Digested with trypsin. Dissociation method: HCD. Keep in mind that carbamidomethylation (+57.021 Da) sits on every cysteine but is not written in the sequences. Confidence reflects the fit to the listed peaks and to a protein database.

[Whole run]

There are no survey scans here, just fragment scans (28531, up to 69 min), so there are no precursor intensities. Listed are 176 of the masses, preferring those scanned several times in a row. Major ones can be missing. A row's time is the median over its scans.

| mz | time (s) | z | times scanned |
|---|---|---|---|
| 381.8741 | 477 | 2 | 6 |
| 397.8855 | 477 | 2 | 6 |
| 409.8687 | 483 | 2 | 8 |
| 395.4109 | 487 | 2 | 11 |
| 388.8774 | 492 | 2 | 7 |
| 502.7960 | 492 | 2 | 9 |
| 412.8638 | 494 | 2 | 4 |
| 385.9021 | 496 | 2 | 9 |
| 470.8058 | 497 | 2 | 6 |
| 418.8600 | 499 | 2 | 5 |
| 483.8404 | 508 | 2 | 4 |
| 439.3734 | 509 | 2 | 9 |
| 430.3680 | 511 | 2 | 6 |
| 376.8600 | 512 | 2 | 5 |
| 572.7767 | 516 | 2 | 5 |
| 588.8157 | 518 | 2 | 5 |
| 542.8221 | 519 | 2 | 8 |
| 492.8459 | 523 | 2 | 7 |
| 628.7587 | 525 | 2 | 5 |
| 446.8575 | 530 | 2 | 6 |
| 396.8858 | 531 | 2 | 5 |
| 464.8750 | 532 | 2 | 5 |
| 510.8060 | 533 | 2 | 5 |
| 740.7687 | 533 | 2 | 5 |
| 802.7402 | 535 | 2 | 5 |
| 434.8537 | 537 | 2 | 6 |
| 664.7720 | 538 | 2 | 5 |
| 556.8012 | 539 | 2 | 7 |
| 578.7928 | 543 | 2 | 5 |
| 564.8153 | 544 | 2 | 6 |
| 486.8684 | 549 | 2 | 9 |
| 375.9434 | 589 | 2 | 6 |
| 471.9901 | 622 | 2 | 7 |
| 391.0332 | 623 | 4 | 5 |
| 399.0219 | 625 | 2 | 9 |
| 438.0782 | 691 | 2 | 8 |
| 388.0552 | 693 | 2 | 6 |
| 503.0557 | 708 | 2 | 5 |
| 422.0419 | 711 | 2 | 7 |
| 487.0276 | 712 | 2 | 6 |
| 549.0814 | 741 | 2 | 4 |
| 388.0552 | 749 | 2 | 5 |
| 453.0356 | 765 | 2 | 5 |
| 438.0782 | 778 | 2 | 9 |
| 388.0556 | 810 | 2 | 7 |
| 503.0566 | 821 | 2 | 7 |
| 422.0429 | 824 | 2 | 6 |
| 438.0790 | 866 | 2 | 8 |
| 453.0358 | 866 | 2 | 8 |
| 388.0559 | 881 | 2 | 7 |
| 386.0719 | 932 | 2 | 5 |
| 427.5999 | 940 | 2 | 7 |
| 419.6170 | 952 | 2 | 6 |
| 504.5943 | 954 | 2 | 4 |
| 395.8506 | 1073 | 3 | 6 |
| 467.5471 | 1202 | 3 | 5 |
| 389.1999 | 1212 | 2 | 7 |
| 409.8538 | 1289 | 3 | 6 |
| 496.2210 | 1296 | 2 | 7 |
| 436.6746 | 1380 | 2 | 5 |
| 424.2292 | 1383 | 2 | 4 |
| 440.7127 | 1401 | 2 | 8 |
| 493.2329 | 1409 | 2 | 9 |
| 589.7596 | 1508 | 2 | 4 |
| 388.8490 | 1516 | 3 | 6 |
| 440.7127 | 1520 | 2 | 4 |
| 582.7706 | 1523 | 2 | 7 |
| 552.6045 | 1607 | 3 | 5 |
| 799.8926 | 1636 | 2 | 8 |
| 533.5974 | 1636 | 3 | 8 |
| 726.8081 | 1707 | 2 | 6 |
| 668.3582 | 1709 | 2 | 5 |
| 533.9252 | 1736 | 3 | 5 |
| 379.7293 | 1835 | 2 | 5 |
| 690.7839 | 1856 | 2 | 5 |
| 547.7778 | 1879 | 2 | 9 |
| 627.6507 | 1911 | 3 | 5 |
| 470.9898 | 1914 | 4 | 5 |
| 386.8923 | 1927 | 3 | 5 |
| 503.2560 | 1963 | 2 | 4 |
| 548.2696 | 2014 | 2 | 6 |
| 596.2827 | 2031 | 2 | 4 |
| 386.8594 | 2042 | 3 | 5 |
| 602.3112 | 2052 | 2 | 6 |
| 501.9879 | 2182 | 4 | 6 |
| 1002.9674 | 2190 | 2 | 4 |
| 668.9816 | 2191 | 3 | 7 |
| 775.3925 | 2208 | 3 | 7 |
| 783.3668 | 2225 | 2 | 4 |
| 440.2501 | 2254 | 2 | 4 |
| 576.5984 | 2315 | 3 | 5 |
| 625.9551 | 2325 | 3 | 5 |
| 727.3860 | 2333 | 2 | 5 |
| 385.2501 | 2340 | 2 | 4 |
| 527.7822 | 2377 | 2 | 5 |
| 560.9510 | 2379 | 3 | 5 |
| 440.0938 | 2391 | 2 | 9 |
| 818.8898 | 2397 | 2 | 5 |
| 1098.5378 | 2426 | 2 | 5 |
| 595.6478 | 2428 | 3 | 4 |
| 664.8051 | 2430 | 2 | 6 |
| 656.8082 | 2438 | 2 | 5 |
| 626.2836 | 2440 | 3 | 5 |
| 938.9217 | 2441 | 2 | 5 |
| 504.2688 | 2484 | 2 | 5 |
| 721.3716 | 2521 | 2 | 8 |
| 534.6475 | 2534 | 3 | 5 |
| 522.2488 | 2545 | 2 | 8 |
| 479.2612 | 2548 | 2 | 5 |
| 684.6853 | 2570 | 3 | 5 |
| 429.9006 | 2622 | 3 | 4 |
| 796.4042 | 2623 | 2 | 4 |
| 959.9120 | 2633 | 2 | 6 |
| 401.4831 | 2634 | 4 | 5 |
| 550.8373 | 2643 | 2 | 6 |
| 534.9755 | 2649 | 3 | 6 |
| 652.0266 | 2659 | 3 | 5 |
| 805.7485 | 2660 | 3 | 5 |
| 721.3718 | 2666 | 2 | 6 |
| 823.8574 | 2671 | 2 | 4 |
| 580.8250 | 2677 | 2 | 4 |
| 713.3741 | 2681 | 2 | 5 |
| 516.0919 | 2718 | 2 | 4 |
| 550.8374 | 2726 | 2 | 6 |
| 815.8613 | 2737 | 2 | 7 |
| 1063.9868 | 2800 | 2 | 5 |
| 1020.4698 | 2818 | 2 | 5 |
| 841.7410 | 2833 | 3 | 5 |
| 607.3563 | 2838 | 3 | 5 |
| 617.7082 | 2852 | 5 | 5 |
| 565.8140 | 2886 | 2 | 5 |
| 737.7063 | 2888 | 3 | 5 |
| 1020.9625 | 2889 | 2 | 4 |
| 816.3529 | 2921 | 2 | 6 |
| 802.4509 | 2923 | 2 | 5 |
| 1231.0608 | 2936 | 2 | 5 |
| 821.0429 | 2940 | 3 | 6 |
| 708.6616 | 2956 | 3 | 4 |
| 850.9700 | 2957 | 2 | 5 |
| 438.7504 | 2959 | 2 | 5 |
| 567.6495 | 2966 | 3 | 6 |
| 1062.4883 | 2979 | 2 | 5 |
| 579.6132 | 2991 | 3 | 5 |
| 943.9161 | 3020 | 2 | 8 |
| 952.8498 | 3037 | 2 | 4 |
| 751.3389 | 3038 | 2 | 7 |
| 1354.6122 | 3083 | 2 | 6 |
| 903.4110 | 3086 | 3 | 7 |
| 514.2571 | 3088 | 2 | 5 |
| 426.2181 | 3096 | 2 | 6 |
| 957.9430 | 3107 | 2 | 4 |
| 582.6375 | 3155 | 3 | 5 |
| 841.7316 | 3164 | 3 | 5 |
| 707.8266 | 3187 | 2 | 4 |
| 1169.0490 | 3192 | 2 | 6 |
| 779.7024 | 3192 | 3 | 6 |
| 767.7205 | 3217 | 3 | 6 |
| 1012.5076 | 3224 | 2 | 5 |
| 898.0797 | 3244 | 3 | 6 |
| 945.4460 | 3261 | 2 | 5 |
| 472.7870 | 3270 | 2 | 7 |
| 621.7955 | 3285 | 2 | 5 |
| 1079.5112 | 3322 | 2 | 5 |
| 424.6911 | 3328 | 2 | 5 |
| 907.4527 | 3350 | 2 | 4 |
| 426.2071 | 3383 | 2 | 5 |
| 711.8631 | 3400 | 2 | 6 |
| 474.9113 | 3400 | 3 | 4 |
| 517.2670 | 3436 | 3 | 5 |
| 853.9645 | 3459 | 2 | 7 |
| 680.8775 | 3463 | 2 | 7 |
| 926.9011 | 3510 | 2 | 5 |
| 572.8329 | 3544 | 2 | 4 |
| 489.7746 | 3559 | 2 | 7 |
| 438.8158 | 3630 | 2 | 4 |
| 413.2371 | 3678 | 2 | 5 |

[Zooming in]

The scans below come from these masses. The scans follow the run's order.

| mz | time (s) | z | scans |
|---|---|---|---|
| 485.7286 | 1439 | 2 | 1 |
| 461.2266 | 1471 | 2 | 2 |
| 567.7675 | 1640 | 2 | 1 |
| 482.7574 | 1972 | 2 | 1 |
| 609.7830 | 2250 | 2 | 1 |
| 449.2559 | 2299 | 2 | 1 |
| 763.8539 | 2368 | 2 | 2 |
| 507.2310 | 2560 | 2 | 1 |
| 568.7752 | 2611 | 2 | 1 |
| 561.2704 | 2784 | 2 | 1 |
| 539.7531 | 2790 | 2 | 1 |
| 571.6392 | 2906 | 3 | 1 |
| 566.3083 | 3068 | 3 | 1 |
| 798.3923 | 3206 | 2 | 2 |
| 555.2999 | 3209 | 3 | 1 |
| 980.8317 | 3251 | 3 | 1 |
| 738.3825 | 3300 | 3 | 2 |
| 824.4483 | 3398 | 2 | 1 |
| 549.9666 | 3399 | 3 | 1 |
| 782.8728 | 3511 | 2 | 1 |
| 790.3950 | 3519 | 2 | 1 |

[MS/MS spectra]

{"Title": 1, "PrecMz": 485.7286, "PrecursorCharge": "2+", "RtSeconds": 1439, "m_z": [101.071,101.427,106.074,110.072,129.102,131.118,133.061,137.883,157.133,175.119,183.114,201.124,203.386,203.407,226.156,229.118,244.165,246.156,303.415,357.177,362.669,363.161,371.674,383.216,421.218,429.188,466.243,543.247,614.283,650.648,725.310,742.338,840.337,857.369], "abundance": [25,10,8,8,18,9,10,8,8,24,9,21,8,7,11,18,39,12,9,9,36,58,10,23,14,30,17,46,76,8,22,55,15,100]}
Peak labels:
mz,ion
175.119,y1+
246.156,y2+
383.216,y3+
543.247,y4+
614.283,y5+
742.338,y6+
371.674,y6++
857.369,y7+
429.188,y7++
229.118,b2+
357.177,b3+
725.310,b6+
840.337,y7-NH3+
201.124,a2+
101.071,Q immonium
110.072,H immonium
Candidates:
1. IDQACHAR (very high)

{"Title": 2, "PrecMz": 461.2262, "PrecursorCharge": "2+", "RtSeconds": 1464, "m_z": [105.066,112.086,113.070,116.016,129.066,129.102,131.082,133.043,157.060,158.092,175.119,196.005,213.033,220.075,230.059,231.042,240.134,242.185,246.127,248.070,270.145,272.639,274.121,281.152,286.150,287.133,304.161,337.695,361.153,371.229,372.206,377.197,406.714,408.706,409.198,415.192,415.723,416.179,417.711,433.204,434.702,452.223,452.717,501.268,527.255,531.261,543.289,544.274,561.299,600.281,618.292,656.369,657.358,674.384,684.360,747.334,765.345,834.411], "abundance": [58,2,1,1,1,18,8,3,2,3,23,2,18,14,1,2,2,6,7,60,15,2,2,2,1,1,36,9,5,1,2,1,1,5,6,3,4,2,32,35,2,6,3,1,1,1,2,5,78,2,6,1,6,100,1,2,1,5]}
Peak labels:
mz,ion
175.119,y1+
304.161,y2+
433.204,y3+
561.299,y4+
281.152,y4++
674.384,y5+
337.695,y5++
834.411,y6+
417.711,y6++
248.070,b2+
361.153,b3+
618.292,b5+
747.334,b6+
158.092,y1-NH3+
286.150,y2-H2O+
287.133,y2-NH3+
415.192,y3-H2O+
416.179,y3-NH3+
543.289,y4-H2O+
544.274,y4-NH3+
272.639,y4-NH3++
656.369,y5-H2O+
657.358,y5-NH3+
408.706,y6-H2O++
409.198,y6-NH3++
230.059,b2-H2O+
600.281,b5-H2O+
220.075,a2+
452.223,prec-H2O++
452.717,prec-NH3++
242.185,internal LK
246.127,internal CL-CO
274.121,internal CL
371.229,internal LKE
531.261,internal CLKE
112.086,R-NH3 immonium
133.043,C(cam) immonium
Candidates:
1. SCLKEER (moderate)
2. SCLEKER (very low)

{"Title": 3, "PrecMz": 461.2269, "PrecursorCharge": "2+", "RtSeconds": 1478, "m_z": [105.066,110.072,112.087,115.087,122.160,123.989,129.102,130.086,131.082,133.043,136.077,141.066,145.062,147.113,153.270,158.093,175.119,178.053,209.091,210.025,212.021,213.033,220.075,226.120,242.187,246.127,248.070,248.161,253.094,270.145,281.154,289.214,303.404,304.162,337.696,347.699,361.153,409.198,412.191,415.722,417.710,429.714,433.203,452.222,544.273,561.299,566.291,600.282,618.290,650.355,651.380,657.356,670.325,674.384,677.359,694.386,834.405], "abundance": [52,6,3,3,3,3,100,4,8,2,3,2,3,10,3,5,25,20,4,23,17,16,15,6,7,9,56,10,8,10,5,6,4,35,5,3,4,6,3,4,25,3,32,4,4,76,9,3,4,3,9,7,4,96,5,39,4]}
Peak labels:
mz,ion
175.119,y1+
304.162,y2+
561.299,y4+
281.154,y4++
674.384,y5+
337.696,y5++
834.405,y6+
417.710,y6++
248.070,b2+
361.153,b3+
618.290,b5+
158.093,y1-NH3+
544.273,y4-NH3+
657.356,y5-NH3+
409.198,y6-NH3++
600.282,b5-H2O+
220.075,a2+
452.222,prec-H2O++
112.087,R-NH3 immonium
133.043,C(cam) immonium
Candidates:
1. SCLEKER (moderate)
2. SCLKEER (very low)

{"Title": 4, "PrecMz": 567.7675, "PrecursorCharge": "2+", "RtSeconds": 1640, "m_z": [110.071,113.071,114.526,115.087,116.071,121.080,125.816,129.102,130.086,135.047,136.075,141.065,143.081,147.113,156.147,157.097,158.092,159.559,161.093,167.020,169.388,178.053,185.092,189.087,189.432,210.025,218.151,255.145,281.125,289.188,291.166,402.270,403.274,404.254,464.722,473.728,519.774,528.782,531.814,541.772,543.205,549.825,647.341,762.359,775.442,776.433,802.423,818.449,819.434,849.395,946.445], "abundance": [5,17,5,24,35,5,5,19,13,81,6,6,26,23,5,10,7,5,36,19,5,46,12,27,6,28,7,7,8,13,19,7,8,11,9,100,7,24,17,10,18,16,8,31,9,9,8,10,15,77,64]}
Peak labels:
mz,ion
147.113,y1+
291.166,y3+
404.254,y4+
647.341,y6+
762.359,y7+
849.395,y8+
946.445,y9+
473.728,y9++
189.087,b2+
129.102,y1-H2O+
130.086,y1-NH3+
464.722,y9-H2O++
161.093,a2+
157.097,internal PS-CO
185.092,internal PS
543.205,internal PSDNE
Candidates:
1. STPSDNEIGSK (very high)

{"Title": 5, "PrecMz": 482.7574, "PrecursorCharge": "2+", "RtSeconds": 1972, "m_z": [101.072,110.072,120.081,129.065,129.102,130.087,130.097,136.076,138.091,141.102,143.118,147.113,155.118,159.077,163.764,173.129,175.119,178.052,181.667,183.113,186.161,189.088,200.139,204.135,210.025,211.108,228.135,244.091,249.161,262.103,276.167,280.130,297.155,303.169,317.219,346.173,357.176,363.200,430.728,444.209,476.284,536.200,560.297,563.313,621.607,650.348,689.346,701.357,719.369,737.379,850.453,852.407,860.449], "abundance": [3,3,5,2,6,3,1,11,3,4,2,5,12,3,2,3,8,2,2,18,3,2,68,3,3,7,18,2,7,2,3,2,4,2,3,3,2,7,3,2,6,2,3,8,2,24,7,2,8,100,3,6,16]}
Peak labels:
mz,ion
175.119,y1+
276.167,y2+
363.200,y3+
476.284,y4+
563.313,y5+
650.348,y6+
737.379,y7+
228.135,b2+
689.346,b7+
346.173,y3-NH3+
719.369,y7-H2O+
211.108,b2-NH3+
297.155,b3-H2O+
200.139,a2+
189.088,internal ST
244.091,internal SSS-H2O
262.103,internal SSS
Candidates:
1. NLSSSLSTR (very high)

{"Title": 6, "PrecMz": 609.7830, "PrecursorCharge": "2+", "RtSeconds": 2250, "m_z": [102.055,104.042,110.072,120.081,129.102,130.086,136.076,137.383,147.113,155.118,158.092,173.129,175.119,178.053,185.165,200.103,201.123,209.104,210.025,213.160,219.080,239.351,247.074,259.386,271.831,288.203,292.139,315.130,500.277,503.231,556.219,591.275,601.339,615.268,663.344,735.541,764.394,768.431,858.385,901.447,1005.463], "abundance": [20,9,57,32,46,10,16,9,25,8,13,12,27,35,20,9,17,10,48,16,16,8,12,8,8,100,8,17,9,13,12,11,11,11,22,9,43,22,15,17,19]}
Peak labels:
mz,ion
175.119,y1+
288.203,y2+
500.277,y4+
663.344,y5+
764.394,y6+
901.447,y7+
247.074,b2+
556.219,b5+
158.092,y1-NH3+
219.080,a2+
209.104,internal AH
110.072,H immonium
136.076,Y immonium
Candidates:
1. DMAHTYPDLR (very high)

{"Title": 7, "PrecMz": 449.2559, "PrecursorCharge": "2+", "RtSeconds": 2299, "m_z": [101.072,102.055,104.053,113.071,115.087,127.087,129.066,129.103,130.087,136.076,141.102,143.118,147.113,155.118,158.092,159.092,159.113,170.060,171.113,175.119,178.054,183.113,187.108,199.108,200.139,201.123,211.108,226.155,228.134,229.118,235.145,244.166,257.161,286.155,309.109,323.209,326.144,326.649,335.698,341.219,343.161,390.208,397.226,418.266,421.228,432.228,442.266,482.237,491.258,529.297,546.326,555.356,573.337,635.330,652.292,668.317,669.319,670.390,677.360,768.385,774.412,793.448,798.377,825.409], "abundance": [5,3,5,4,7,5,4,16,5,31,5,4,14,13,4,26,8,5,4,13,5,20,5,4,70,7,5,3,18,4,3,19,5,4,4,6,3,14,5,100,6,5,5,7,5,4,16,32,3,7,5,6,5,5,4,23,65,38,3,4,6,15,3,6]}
Peak labels:
mz,ion
147.113,y1+
244.166,y2+
341.219,y3+
442.266,y4+
555.356,y5+
228.134,b2+
343.161,b3+
129.103,y1-H2O+
130.087,y1-NH3+
226.155,y2-H2O+
323.209,y3-H2O+
211.108,b2-NH3+
200.139,a2+
Candidates:
1. NLDITPPK (very high)

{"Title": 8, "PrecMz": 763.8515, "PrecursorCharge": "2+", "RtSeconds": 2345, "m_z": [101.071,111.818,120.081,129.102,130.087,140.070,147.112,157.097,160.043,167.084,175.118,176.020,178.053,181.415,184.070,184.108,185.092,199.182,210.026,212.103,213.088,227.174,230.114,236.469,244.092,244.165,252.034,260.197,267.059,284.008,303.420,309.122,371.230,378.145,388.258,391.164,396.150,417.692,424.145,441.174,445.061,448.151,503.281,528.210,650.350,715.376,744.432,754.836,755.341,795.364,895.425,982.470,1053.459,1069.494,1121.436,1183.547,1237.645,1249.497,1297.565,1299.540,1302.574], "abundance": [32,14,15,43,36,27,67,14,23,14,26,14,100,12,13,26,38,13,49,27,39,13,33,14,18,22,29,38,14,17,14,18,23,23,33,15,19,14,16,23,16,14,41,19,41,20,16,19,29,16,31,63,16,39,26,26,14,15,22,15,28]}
Peak labels:
mz,ion
147.112,y1+
260.197,y2+
388.258,y3+
503.281,y4+
650.350,y5+
895.425,y7+
982.470,y8+
1069.494,y9+
1183.547,y10+
1297.565,y11+
230.114,b2+
129.102,y1-H2O+
130.087,y1-NH3+
371.230,y3-NH3+
212.103,b2-H2O+
213.088,b2-NH3+
441.174,b4-NH3+
528.210,b5-NH3+
1121.436,b10-H2O+
1249.497,b11-H2O+
101.071,a1+
754.836,prec-H2O++
755.341,prec-NH3++
244.092,internal DQ
391.164,internal FDQ
120.081,F immonium
Candidates:
1. QTNNSSMNFDQIK (very high)

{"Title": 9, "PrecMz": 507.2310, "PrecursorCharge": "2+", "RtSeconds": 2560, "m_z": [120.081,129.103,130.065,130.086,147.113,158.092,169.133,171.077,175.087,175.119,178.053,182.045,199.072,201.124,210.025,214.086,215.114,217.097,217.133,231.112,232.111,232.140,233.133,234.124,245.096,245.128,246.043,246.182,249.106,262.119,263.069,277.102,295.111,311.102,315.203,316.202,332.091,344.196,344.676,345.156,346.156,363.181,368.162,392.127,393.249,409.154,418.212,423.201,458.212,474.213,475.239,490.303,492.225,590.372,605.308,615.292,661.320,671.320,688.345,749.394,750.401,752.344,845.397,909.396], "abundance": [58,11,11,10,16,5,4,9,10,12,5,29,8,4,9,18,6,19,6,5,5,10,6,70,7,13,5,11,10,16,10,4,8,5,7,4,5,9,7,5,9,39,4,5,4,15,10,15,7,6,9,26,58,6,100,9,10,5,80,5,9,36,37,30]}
Peak labels:
mz,ion
175.119,y1+
232.140,y2+
363.181,y3+
492.225,y4+
605.308,y5+
752.344,y6+
262.119,b2+
409.154,b3+
158.092,y1-NH3+
215.114,y2-NH3+
346.156,y3-NH3+
474.213,y4-H2O+
688.345,y6-CH4SO+
368.162,y6-NH3++
345.156,b3-CH4SO+
392.127,b3-NH3+
234.124,a2+
295.111,internal FM[Oxidation]
120.081,F immonium
Candidates:
1. NFM[Oxidation]IEMGR (very high)

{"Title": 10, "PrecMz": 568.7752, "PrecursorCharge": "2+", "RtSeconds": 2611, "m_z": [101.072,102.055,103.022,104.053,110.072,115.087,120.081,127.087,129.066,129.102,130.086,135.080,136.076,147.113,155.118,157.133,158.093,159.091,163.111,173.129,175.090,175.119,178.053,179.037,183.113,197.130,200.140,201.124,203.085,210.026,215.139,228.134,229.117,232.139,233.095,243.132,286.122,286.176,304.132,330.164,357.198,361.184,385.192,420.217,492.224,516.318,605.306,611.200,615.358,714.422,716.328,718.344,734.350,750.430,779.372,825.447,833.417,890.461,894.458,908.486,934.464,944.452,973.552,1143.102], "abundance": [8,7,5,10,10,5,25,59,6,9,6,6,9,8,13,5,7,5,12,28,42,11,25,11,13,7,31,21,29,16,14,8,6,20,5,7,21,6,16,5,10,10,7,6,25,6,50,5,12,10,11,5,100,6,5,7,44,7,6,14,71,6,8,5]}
Peak labels:
mz,ion
175.119,y1+
232.139,y2+
361.184,y3+
492.224,y4+
605.306,y5+
734.350,y6+
833.417,y7+
934.464,y8+
203.085,b2+
304.132,b3+
158.093,y1-NH3+
286.122,b3-H2O+
385.192,b4-H2O+
175.090,a2+
173.129,internal TV-CO
183.113,internal TV-H2O
201.124,internal TV
215.139,internal EI-CO
229.117,internal VE
233.095,internal MT
243.132,internal EI
330.164,internal TVE
102.055,E immonium
104.053,M immonium
Candidates:
1. AMTVEIMEGR (very high)

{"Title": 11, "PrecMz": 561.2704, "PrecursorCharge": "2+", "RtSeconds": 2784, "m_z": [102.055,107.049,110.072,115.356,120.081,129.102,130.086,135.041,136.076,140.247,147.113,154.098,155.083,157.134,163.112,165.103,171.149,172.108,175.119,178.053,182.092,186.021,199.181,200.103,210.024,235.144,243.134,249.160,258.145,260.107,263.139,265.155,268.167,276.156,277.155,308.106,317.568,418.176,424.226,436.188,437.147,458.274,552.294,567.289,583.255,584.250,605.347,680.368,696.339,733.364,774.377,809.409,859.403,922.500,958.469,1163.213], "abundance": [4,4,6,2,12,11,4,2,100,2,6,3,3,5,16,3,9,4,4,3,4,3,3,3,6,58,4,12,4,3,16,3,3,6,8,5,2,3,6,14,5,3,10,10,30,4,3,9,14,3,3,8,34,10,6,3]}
Peak labels:
mz,ion
147.113,y1+
276.156,y2+
436.188,y3+
583.255,y4+
696.339,y5+
859.403,y6+
958.469,y7+
263.139,b2+
129.102,y1-H2O+
130.086,y1-NH3+
258.145,y2-H2O+
418.176,y3-H2O+
235.144,a2+
249.160,internal YI-CO
277.155,internal YI
308.106,internal FC
424.226,internal YIF
437.147,internal FCE
584.250,internal YIFC
102.055,E immonium
120.081,F immonium
136.076,Y immonium
Candidates:
1. YVYIFCEK (very high)

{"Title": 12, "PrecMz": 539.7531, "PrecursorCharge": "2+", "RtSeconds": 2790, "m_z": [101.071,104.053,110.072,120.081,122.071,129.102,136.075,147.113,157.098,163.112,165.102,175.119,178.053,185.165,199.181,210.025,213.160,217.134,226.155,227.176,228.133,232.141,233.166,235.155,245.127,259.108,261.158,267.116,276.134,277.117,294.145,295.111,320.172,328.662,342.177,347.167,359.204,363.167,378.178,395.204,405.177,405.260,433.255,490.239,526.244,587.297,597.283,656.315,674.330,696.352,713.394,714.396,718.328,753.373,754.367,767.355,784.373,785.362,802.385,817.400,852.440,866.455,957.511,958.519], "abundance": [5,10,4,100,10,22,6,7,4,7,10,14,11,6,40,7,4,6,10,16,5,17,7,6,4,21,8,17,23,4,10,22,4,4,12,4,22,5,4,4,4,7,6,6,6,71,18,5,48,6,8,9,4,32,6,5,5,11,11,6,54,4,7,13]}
Peak labels:
mz,ion
175.119,y1+
359.204,y3+
587.297,y5+
674.330,y6+
802.385,y7+
277.117,b2+
405.177,b3+
245.127,y2-NH3+
342.177,y3-NH3+
656.315,y6-H2O+
328.662,y6-H2O++
784.373,y7-H2O+
785.362,y7-NH3+
259.108,b2-H2O+
276.134,internal FQ
363.167,internal FQS
101.071,Q immonium
104.053,M immonium
120.081,F immonium
Candidates:
1. [Acetyl]-SFQSPMPSR (very high)
Probable co-eluting peptide: IIVGVAMYGR/2 at m/z 539.81, with b2+ 227.176, y2+ 232.141, y3+ 395.204, y4+ 526.244, y5+ 597.283, y6+ 696.352, y7+ 753.373, y8+ 852.440

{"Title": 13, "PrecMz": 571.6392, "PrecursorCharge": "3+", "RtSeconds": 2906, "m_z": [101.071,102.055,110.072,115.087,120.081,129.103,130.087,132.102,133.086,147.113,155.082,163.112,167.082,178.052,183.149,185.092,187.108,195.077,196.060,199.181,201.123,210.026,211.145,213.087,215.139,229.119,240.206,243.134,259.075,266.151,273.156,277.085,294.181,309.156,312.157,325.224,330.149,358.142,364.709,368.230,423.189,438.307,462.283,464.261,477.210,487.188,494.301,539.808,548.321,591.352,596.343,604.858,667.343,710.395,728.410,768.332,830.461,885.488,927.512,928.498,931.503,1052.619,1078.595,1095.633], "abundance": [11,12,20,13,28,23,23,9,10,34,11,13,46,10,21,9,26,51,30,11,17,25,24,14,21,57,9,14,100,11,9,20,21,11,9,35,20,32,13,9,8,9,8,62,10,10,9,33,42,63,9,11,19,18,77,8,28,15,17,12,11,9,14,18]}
Peak labels:
mz,ion
147.113,y1+
294.181,y2+
494.301,y4+
591.352,y5+
728.410,y6+
364.709,y6++
885.488,y7+
1095.633,y9+
548.321,y9++
604.858,y10++
277.085,b2+
129.103,y1-H2O+
130.087,y1-NH3+
710.395,y6-H2O+
1078.595,y9-NH3+
539.808,y9-NH3++
596.343,y10-NH3++
213.087,b2-CH4SO+
259.075,b2-H2O+
312.157,b3-CH4SO+
358.142,b3-H2O+
487.188,b4-H2O+
102.055,a1+
167.082,internal PS-H2O
183.149,internal LP-CO
185.092,internal PS
201.123,internal SL
211.145,internal LP
215.139,internal EL-CO
229.119,internal VE
243.134,internal EL
368.230,internal PLR[Deamidated]
110.072,H immonium
120.081,F immonium
Candidates:
1. EM[Oxidation]VELPLR[Deamidated]HPSLFK (high)

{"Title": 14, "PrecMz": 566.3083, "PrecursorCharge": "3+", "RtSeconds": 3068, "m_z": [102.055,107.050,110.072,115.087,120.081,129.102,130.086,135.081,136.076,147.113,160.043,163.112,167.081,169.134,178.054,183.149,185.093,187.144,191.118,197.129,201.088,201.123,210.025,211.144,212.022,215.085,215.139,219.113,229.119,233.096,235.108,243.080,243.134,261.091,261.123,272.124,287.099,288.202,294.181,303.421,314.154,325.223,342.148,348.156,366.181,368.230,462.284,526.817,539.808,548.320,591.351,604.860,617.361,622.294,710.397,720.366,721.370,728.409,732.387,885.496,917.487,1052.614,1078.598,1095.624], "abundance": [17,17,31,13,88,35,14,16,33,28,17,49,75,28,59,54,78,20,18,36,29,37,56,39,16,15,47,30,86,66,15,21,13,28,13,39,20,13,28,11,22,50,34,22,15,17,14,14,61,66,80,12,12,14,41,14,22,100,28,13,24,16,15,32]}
Against scan 13, the neutral mass is about 15.99 Da lighter. Shared peaks include scan 13's y1+, y2+, y5+, y6+, y7+, y9+, y9++ and y10++. Shifted by that mass: scan 13's b2+ to 261.091.
Peak labels:
mz,ion
147.113,y1+
294.181,y2+
591.351,y5+
728.409,y6+
885.496,y7+
1095.624,y9+
548.320,y9++
604.860,y10++
261.091,b2+
129.102,y1-H2O+
130.086,y1-NH3+
710.397,y6-H2O+
1078.598,y9-NH3+
539.808,y9-NH3++
243.080,b2-H2O+
342.148,b3-H2O+
102.055,a1+
233.096,a2+
368.230,internal PLR[Deamidated]
110.072,H immonium
120.081,F immonium
Candidates:
1. EMVELPLR[Deamidated]HPSLFK (high)

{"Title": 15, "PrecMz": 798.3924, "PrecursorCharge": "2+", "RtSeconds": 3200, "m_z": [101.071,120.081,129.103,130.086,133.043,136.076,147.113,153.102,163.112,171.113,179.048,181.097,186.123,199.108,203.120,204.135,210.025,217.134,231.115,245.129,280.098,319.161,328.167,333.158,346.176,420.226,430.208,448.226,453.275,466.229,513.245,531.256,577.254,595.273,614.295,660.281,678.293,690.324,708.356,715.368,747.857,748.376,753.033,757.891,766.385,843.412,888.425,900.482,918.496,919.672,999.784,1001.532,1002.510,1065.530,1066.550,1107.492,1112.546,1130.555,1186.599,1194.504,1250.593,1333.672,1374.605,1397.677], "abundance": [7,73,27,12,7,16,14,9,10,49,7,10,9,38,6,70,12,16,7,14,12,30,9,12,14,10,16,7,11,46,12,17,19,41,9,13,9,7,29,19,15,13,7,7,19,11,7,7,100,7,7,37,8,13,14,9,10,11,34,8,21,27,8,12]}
Peak labels:
mz,ion
147.113,y1+
204.135,y2+
319.161,y3+
466.229,y4+
595.273,y5+
708.356,y6+
918.496,y8+
1065.530,y9+
1397.677,y12+
199.108,b2+
346.176,b3+
531.256,b5+
678.293,b6+
888.425,b8+
1130.555,b10+
129.103,y1-H2O+
130.086,y1-NH3+
186.123,y2-H2O+
900.482,y8-H2O+
1001.532,y9-CH4SO+
1333.672,y12-CH4SO+
181.097,b2-H2O+
328.167,b3-H2O+
513.245,b5-H2O+
614.295,b6-CH4SO+
660.281,b6-H2O+
1066.550,b10-CH4SO+
1112.546,b10-H2O+
171.113,a2+
217.134,internal PF-CO
245.129,internal PF
333.158,internal FGQ
430.208,internal PFGQ
715.368,internal PLLEFD
101.071,Q immonium
120.081,F immonium
Candidates:
1. TPFGQM[Oxidation]PLLEFDGK (very high)

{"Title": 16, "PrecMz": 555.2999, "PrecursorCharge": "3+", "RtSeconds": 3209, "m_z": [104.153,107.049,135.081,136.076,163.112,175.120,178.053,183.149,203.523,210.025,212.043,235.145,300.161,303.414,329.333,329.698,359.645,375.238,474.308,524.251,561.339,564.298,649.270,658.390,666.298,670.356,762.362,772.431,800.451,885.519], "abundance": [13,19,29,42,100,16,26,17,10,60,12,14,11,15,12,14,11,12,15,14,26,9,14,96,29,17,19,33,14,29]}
Peak labels:
mz,ion
175.120,y1+
375.238,y3+
474.308,y4+
561.339,y5+
658.390,y6+
329.698,y6++
772.431,y7+
885.519,y8+
666.298,b6+
649.270,b6-NH3+
762.362,b7-NH3+
136.076,Y immonium
Candidates:
1. INAGM[Oxidation]YILNPSVLSR (low)
2. INAGM[Oxidation]YLLNPSVLSR (low)

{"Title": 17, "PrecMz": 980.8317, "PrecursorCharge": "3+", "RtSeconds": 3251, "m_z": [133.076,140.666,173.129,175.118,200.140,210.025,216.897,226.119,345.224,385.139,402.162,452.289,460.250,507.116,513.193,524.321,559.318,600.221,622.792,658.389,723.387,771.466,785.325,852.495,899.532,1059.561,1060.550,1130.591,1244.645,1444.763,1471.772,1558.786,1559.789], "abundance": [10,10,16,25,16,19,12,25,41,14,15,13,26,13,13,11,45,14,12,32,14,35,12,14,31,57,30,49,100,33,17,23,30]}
Peak labels:
mz,ion
175.118,y1+
345.224,y3+
460.250,y4+
559.318,y5+
658.389,y6+
771.466,y7+
899.532,y8+
1059.561,y9+
1130.591,y10+
1244.645,y11+
1471.772,y13+
1558.786,y14+
385.139,b4-H2O+
513.193,b5-H2O+
600.221,b6-H2O+
226.119,internal PQ
402.162,internal GTDQ
452.289,internal PQLI
1559.789,y14+ 13C
Candidates:
1. EGTDQSQGKPQLISNINACQLVVDAVR (high)

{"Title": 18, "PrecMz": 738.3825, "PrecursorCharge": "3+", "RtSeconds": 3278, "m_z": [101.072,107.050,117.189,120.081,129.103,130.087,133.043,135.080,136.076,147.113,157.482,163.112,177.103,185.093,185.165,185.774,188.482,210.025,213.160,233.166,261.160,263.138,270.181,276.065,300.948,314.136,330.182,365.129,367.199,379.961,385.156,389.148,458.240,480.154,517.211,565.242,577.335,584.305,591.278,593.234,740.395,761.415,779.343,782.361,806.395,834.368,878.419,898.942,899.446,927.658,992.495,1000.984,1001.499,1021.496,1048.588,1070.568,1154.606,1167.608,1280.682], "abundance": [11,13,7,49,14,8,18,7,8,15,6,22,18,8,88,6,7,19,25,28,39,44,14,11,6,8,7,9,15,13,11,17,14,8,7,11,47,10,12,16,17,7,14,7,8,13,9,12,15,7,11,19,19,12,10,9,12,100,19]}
Peak labels:
mz,ion
147.113,y1+
367.199,y3+
577.335,y5+
740.395,y6+
1070.568,y9+
1167.608,y10+
584.305,y10++
1280.682,y11+
761.415,y13++
898.942,y15++
1000.984,y17++
213.160,b2+
270.181,b3+
129.103,y1-H2O+
130.087,y1-NH3+
992.495,y17-NH3++
185.165,a2+
185.093,internal PS
276.065,internal CD
365.129,internal GFC
389.148,internal CDL
480.154,internal GFCD
517.211,internal CDLQ
591.278,internal PSDKY
101.072,Q immonium
120.081,F immonium
133.043,C(cam) immonium
136.076,Y immonium
899.446,y15++ 13C
Candidates:
1. VLGFCDLQLPSDKYPIGYK (very high)

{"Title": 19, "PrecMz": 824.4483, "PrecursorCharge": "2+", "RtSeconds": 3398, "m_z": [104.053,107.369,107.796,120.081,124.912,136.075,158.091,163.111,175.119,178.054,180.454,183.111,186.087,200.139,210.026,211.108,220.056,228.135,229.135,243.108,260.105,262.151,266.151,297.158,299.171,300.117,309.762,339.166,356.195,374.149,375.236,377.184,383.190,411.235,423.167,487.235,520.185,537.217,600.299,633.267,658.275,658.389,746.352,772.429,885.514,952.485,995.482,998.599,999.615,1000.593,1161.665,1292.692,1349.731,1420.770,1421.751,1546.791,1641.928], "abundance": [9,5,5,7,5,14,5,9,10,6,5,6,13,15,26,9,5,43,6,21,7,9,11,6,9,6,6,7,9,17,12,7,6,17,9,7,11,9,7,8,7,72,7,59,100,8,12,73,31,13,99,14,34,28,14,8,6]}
Peak labels:
mz,ion
175.119,y1+
262.151,y2+
375.236,y3+
658.389,y6+
772.429,y7+
885.514,y8+
998.599,y9+
1161.665,y10+
1292.692,y11+
1349.731,y12+
1420.770,y13+
228.135,b2+
299.171,b3+
356.195,b4+
487.235,b5+
158.091,y1-NH3+
211.108,b2-NH3+
339.166,b4-NH3+
633.267,b6-NH3+
746.352,b7-NH3+
200.139,a2+
186.087,internal NA
243.108,internal NAG
260.105,internal AGM
374.149,internal NAGM
423.167,internal AGMY
104.053,M immonium
136.075,Y immonium
Candidates:
1. INAGMYILNPSVLSR (low)
2. INAGMYLLNPSVLSR (low)

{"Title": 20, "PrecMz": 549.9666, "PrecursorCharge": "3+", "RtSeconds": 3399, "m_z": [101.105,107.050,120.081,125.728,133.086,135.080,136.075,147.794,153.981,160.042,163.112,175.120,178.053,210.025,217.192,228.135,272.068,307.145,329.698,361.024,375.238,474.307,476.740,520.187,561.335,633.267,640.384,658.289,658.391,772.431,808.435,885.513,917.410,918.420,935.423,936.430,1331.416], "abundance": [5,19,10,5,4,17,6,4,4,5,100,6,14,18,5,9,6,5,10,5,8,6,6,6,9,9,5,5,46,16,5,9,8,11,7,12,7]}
Peak labels:
mz,ion
175.120,y1+
375.238,y3+
474.307,y4+
561.335,y5+
658.391,y6+
329.698,y6++
772.431,y7+
885.513,y8+
228.135,b2+
640.384,y6-H2O+
633.267,b6-NH3+
136.075,Y immonium
Candidates:
1. INAGMYILNPSVLSR (low)
2. INAGMYLLNPSVLSR (low)

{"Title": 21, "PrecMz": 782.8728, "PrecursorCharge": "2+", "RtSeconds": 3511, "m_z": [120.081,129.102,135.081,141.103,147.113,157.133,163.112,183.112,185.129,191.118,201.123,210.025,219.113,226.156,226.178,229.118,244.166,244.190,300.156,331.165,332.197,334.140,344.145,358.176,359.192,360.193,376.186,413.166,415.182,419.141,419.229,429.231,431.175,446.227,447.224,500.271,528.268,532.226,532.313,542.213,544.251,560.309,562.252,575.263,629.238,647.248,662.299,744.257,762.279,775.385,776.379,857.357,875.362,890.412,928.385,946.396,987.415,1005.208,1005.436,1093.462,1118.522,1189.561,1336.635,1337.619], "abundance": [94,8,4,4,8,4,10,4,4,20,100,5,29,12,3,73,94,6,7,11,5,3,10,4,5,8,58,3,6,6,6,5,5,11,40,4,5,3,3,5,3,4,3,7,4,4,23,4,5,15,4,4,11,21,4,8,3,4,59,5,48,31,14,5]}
Peak labels:
mz,ion
147.113,y1+
244.166,y2+
359.192,y3+
446.227,y4+
575.263,y5+
662.299,y6+
775.385,y7+
890.412,y8+
1005.436,y9+
1118.522,y10+
1189.561,y11+
1336.635,y12+
229.118,b2+
376.186,b3+
447.224,b4+
560.309,b5+
129.102,y1-H2O+
226.156,y2-H2O+
358.176,b3-H2O+
201.123,a2+
419.229,a4+
532.313,a5+
157.133,internal AL-CO
185.129,internal AL
191.118,internal FA-CO
219.113,internal FA
300.156,internal ALD
332.197,internal IFA
344.145,internal LDD
415.182,internal ALDD
419.141,internal SESD
431.175,internal DDLS
120.081,F immonium
Candidates:
1. DIFALDDLSESDPK (very high)

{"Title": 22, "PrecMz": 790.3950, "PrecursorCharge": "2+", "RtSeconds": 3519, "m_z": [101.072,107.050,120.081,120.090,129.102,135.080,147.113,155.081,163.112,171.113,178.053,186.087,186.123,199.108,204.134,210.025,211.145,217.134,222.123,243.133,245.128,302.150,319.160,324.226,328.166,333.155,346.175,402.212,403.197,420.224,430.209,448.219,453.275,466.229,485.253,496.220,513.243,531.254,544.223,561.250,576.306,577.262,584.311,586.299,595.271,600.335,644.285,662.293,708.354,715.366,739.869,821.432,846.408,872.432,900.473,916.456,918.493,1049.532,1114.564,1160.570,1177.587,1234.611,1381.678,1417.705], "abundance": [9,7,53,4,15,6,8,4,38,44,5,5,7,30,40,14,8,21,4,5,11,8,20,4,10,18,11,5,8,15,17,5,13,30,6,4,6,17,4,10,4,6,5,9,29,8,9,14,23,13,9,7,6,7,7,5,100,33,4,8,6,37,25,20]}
Compared with scan 15, the neutral mass is about 15.99 Da lighter. Recurring here: that scan's b5+, y1+, y2+, y3+, y4+, y5+, y6+ and y8+. Moved by the same mass: that scan's b6+ to 662.293, b8+ to 872.432, b10+ to 1114.564, y9+ to 1049.532, y12+ to 1381.678.
Peak labels:
mz,ion
147.113,y1+
204.134,y2+
319.160,y3+
466.229,y4+
595.271,y5+
708.354,y6+
821.432,y7+
918.493,y8+
1049.532,y9+
1177.587,y10+
1234.611,y11+
1381.678,y12+
739.869,y13++
199.108,b2+
346.175,b3+
403.197,b4+
531.254,b5+
662.293,b6+
872.432,b8+
1114.564,b10+
129.102,y1-H2O+
186.123,y2-H2O+
448.219,y4-H2O+
577.262,y5-H2O+
900.473,y8-H2O+
1160.570,y10-NH3+
328.166,b3-H2O+
513.243,b5-H2O+
644.285,b6-H2O+
171.113,a2+
186.087,internal GQ
211.145,internal PL
217.134,internal PF-CO
243.133,internal LE
245.128,internal PF
302.150,internal PFG
324.226,internal PLL
333.155,internal FGQ
430.209,internal PFGQ
561.250,internal PFGQM
600.335,internal PLLEF
715.366,internal PLLEFD
101.072,Q immonium
120.081,F immonium
Candidates:
1. TPFGQMPLLEFDGK (very high)

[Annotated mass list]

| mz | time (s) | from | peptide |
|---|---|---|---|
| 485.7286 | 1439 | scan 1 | IDQACHAR |
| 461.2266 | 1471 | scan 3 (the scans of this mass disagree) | SCLEKER (uncertain) |
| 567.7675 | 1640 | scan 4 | STPSDNEIGSK |
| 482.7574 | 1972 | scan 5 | NLSSSLSTR |
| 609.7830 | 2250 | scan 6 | DMAHTYPDLR |
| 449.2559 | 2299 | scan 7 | NLDITPPK |
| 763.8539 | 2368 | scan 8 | QTNNSSMNFDQIK |
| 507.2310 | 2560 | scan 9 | NFM[Oxidation]IEMGR |
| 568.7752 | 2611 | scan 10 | AMTVEIMEGR |
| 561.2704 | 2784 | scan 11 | YVYIFCEK |
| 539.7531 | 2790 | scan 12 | [Acetyl]-SFQSPMPSR |
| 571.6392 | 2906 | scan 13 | EM[Oxidation]VELPLR[Deamidated]HPSLFK |
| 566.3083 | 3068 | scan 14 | EMVELPLR[Deamidated]HPSLFK |
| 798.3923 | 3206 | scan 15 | TPFGQM[Oxidation]PLLEFDGK |
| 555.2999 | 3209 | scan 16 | INAGM[Oxidation]YILNPSVLSR (I or L uncertain) |
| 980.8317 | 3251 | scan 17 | EGTDQSQGKPQLISNINACQLVVDAVR |
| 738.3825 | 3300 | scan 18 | VLGFCDLQLPSDKYPIGYK |
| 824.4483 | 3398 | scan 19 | INAGMYILNPSVLSR (I or L uncertain) |
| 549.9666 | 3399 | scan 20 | INAGMYILNPSVLSR (I or L uncertain) |
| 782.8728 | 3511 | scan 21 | DIFALDDLSESDPK |
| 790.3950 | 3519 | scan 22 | TPFGQMPLLEFDGK |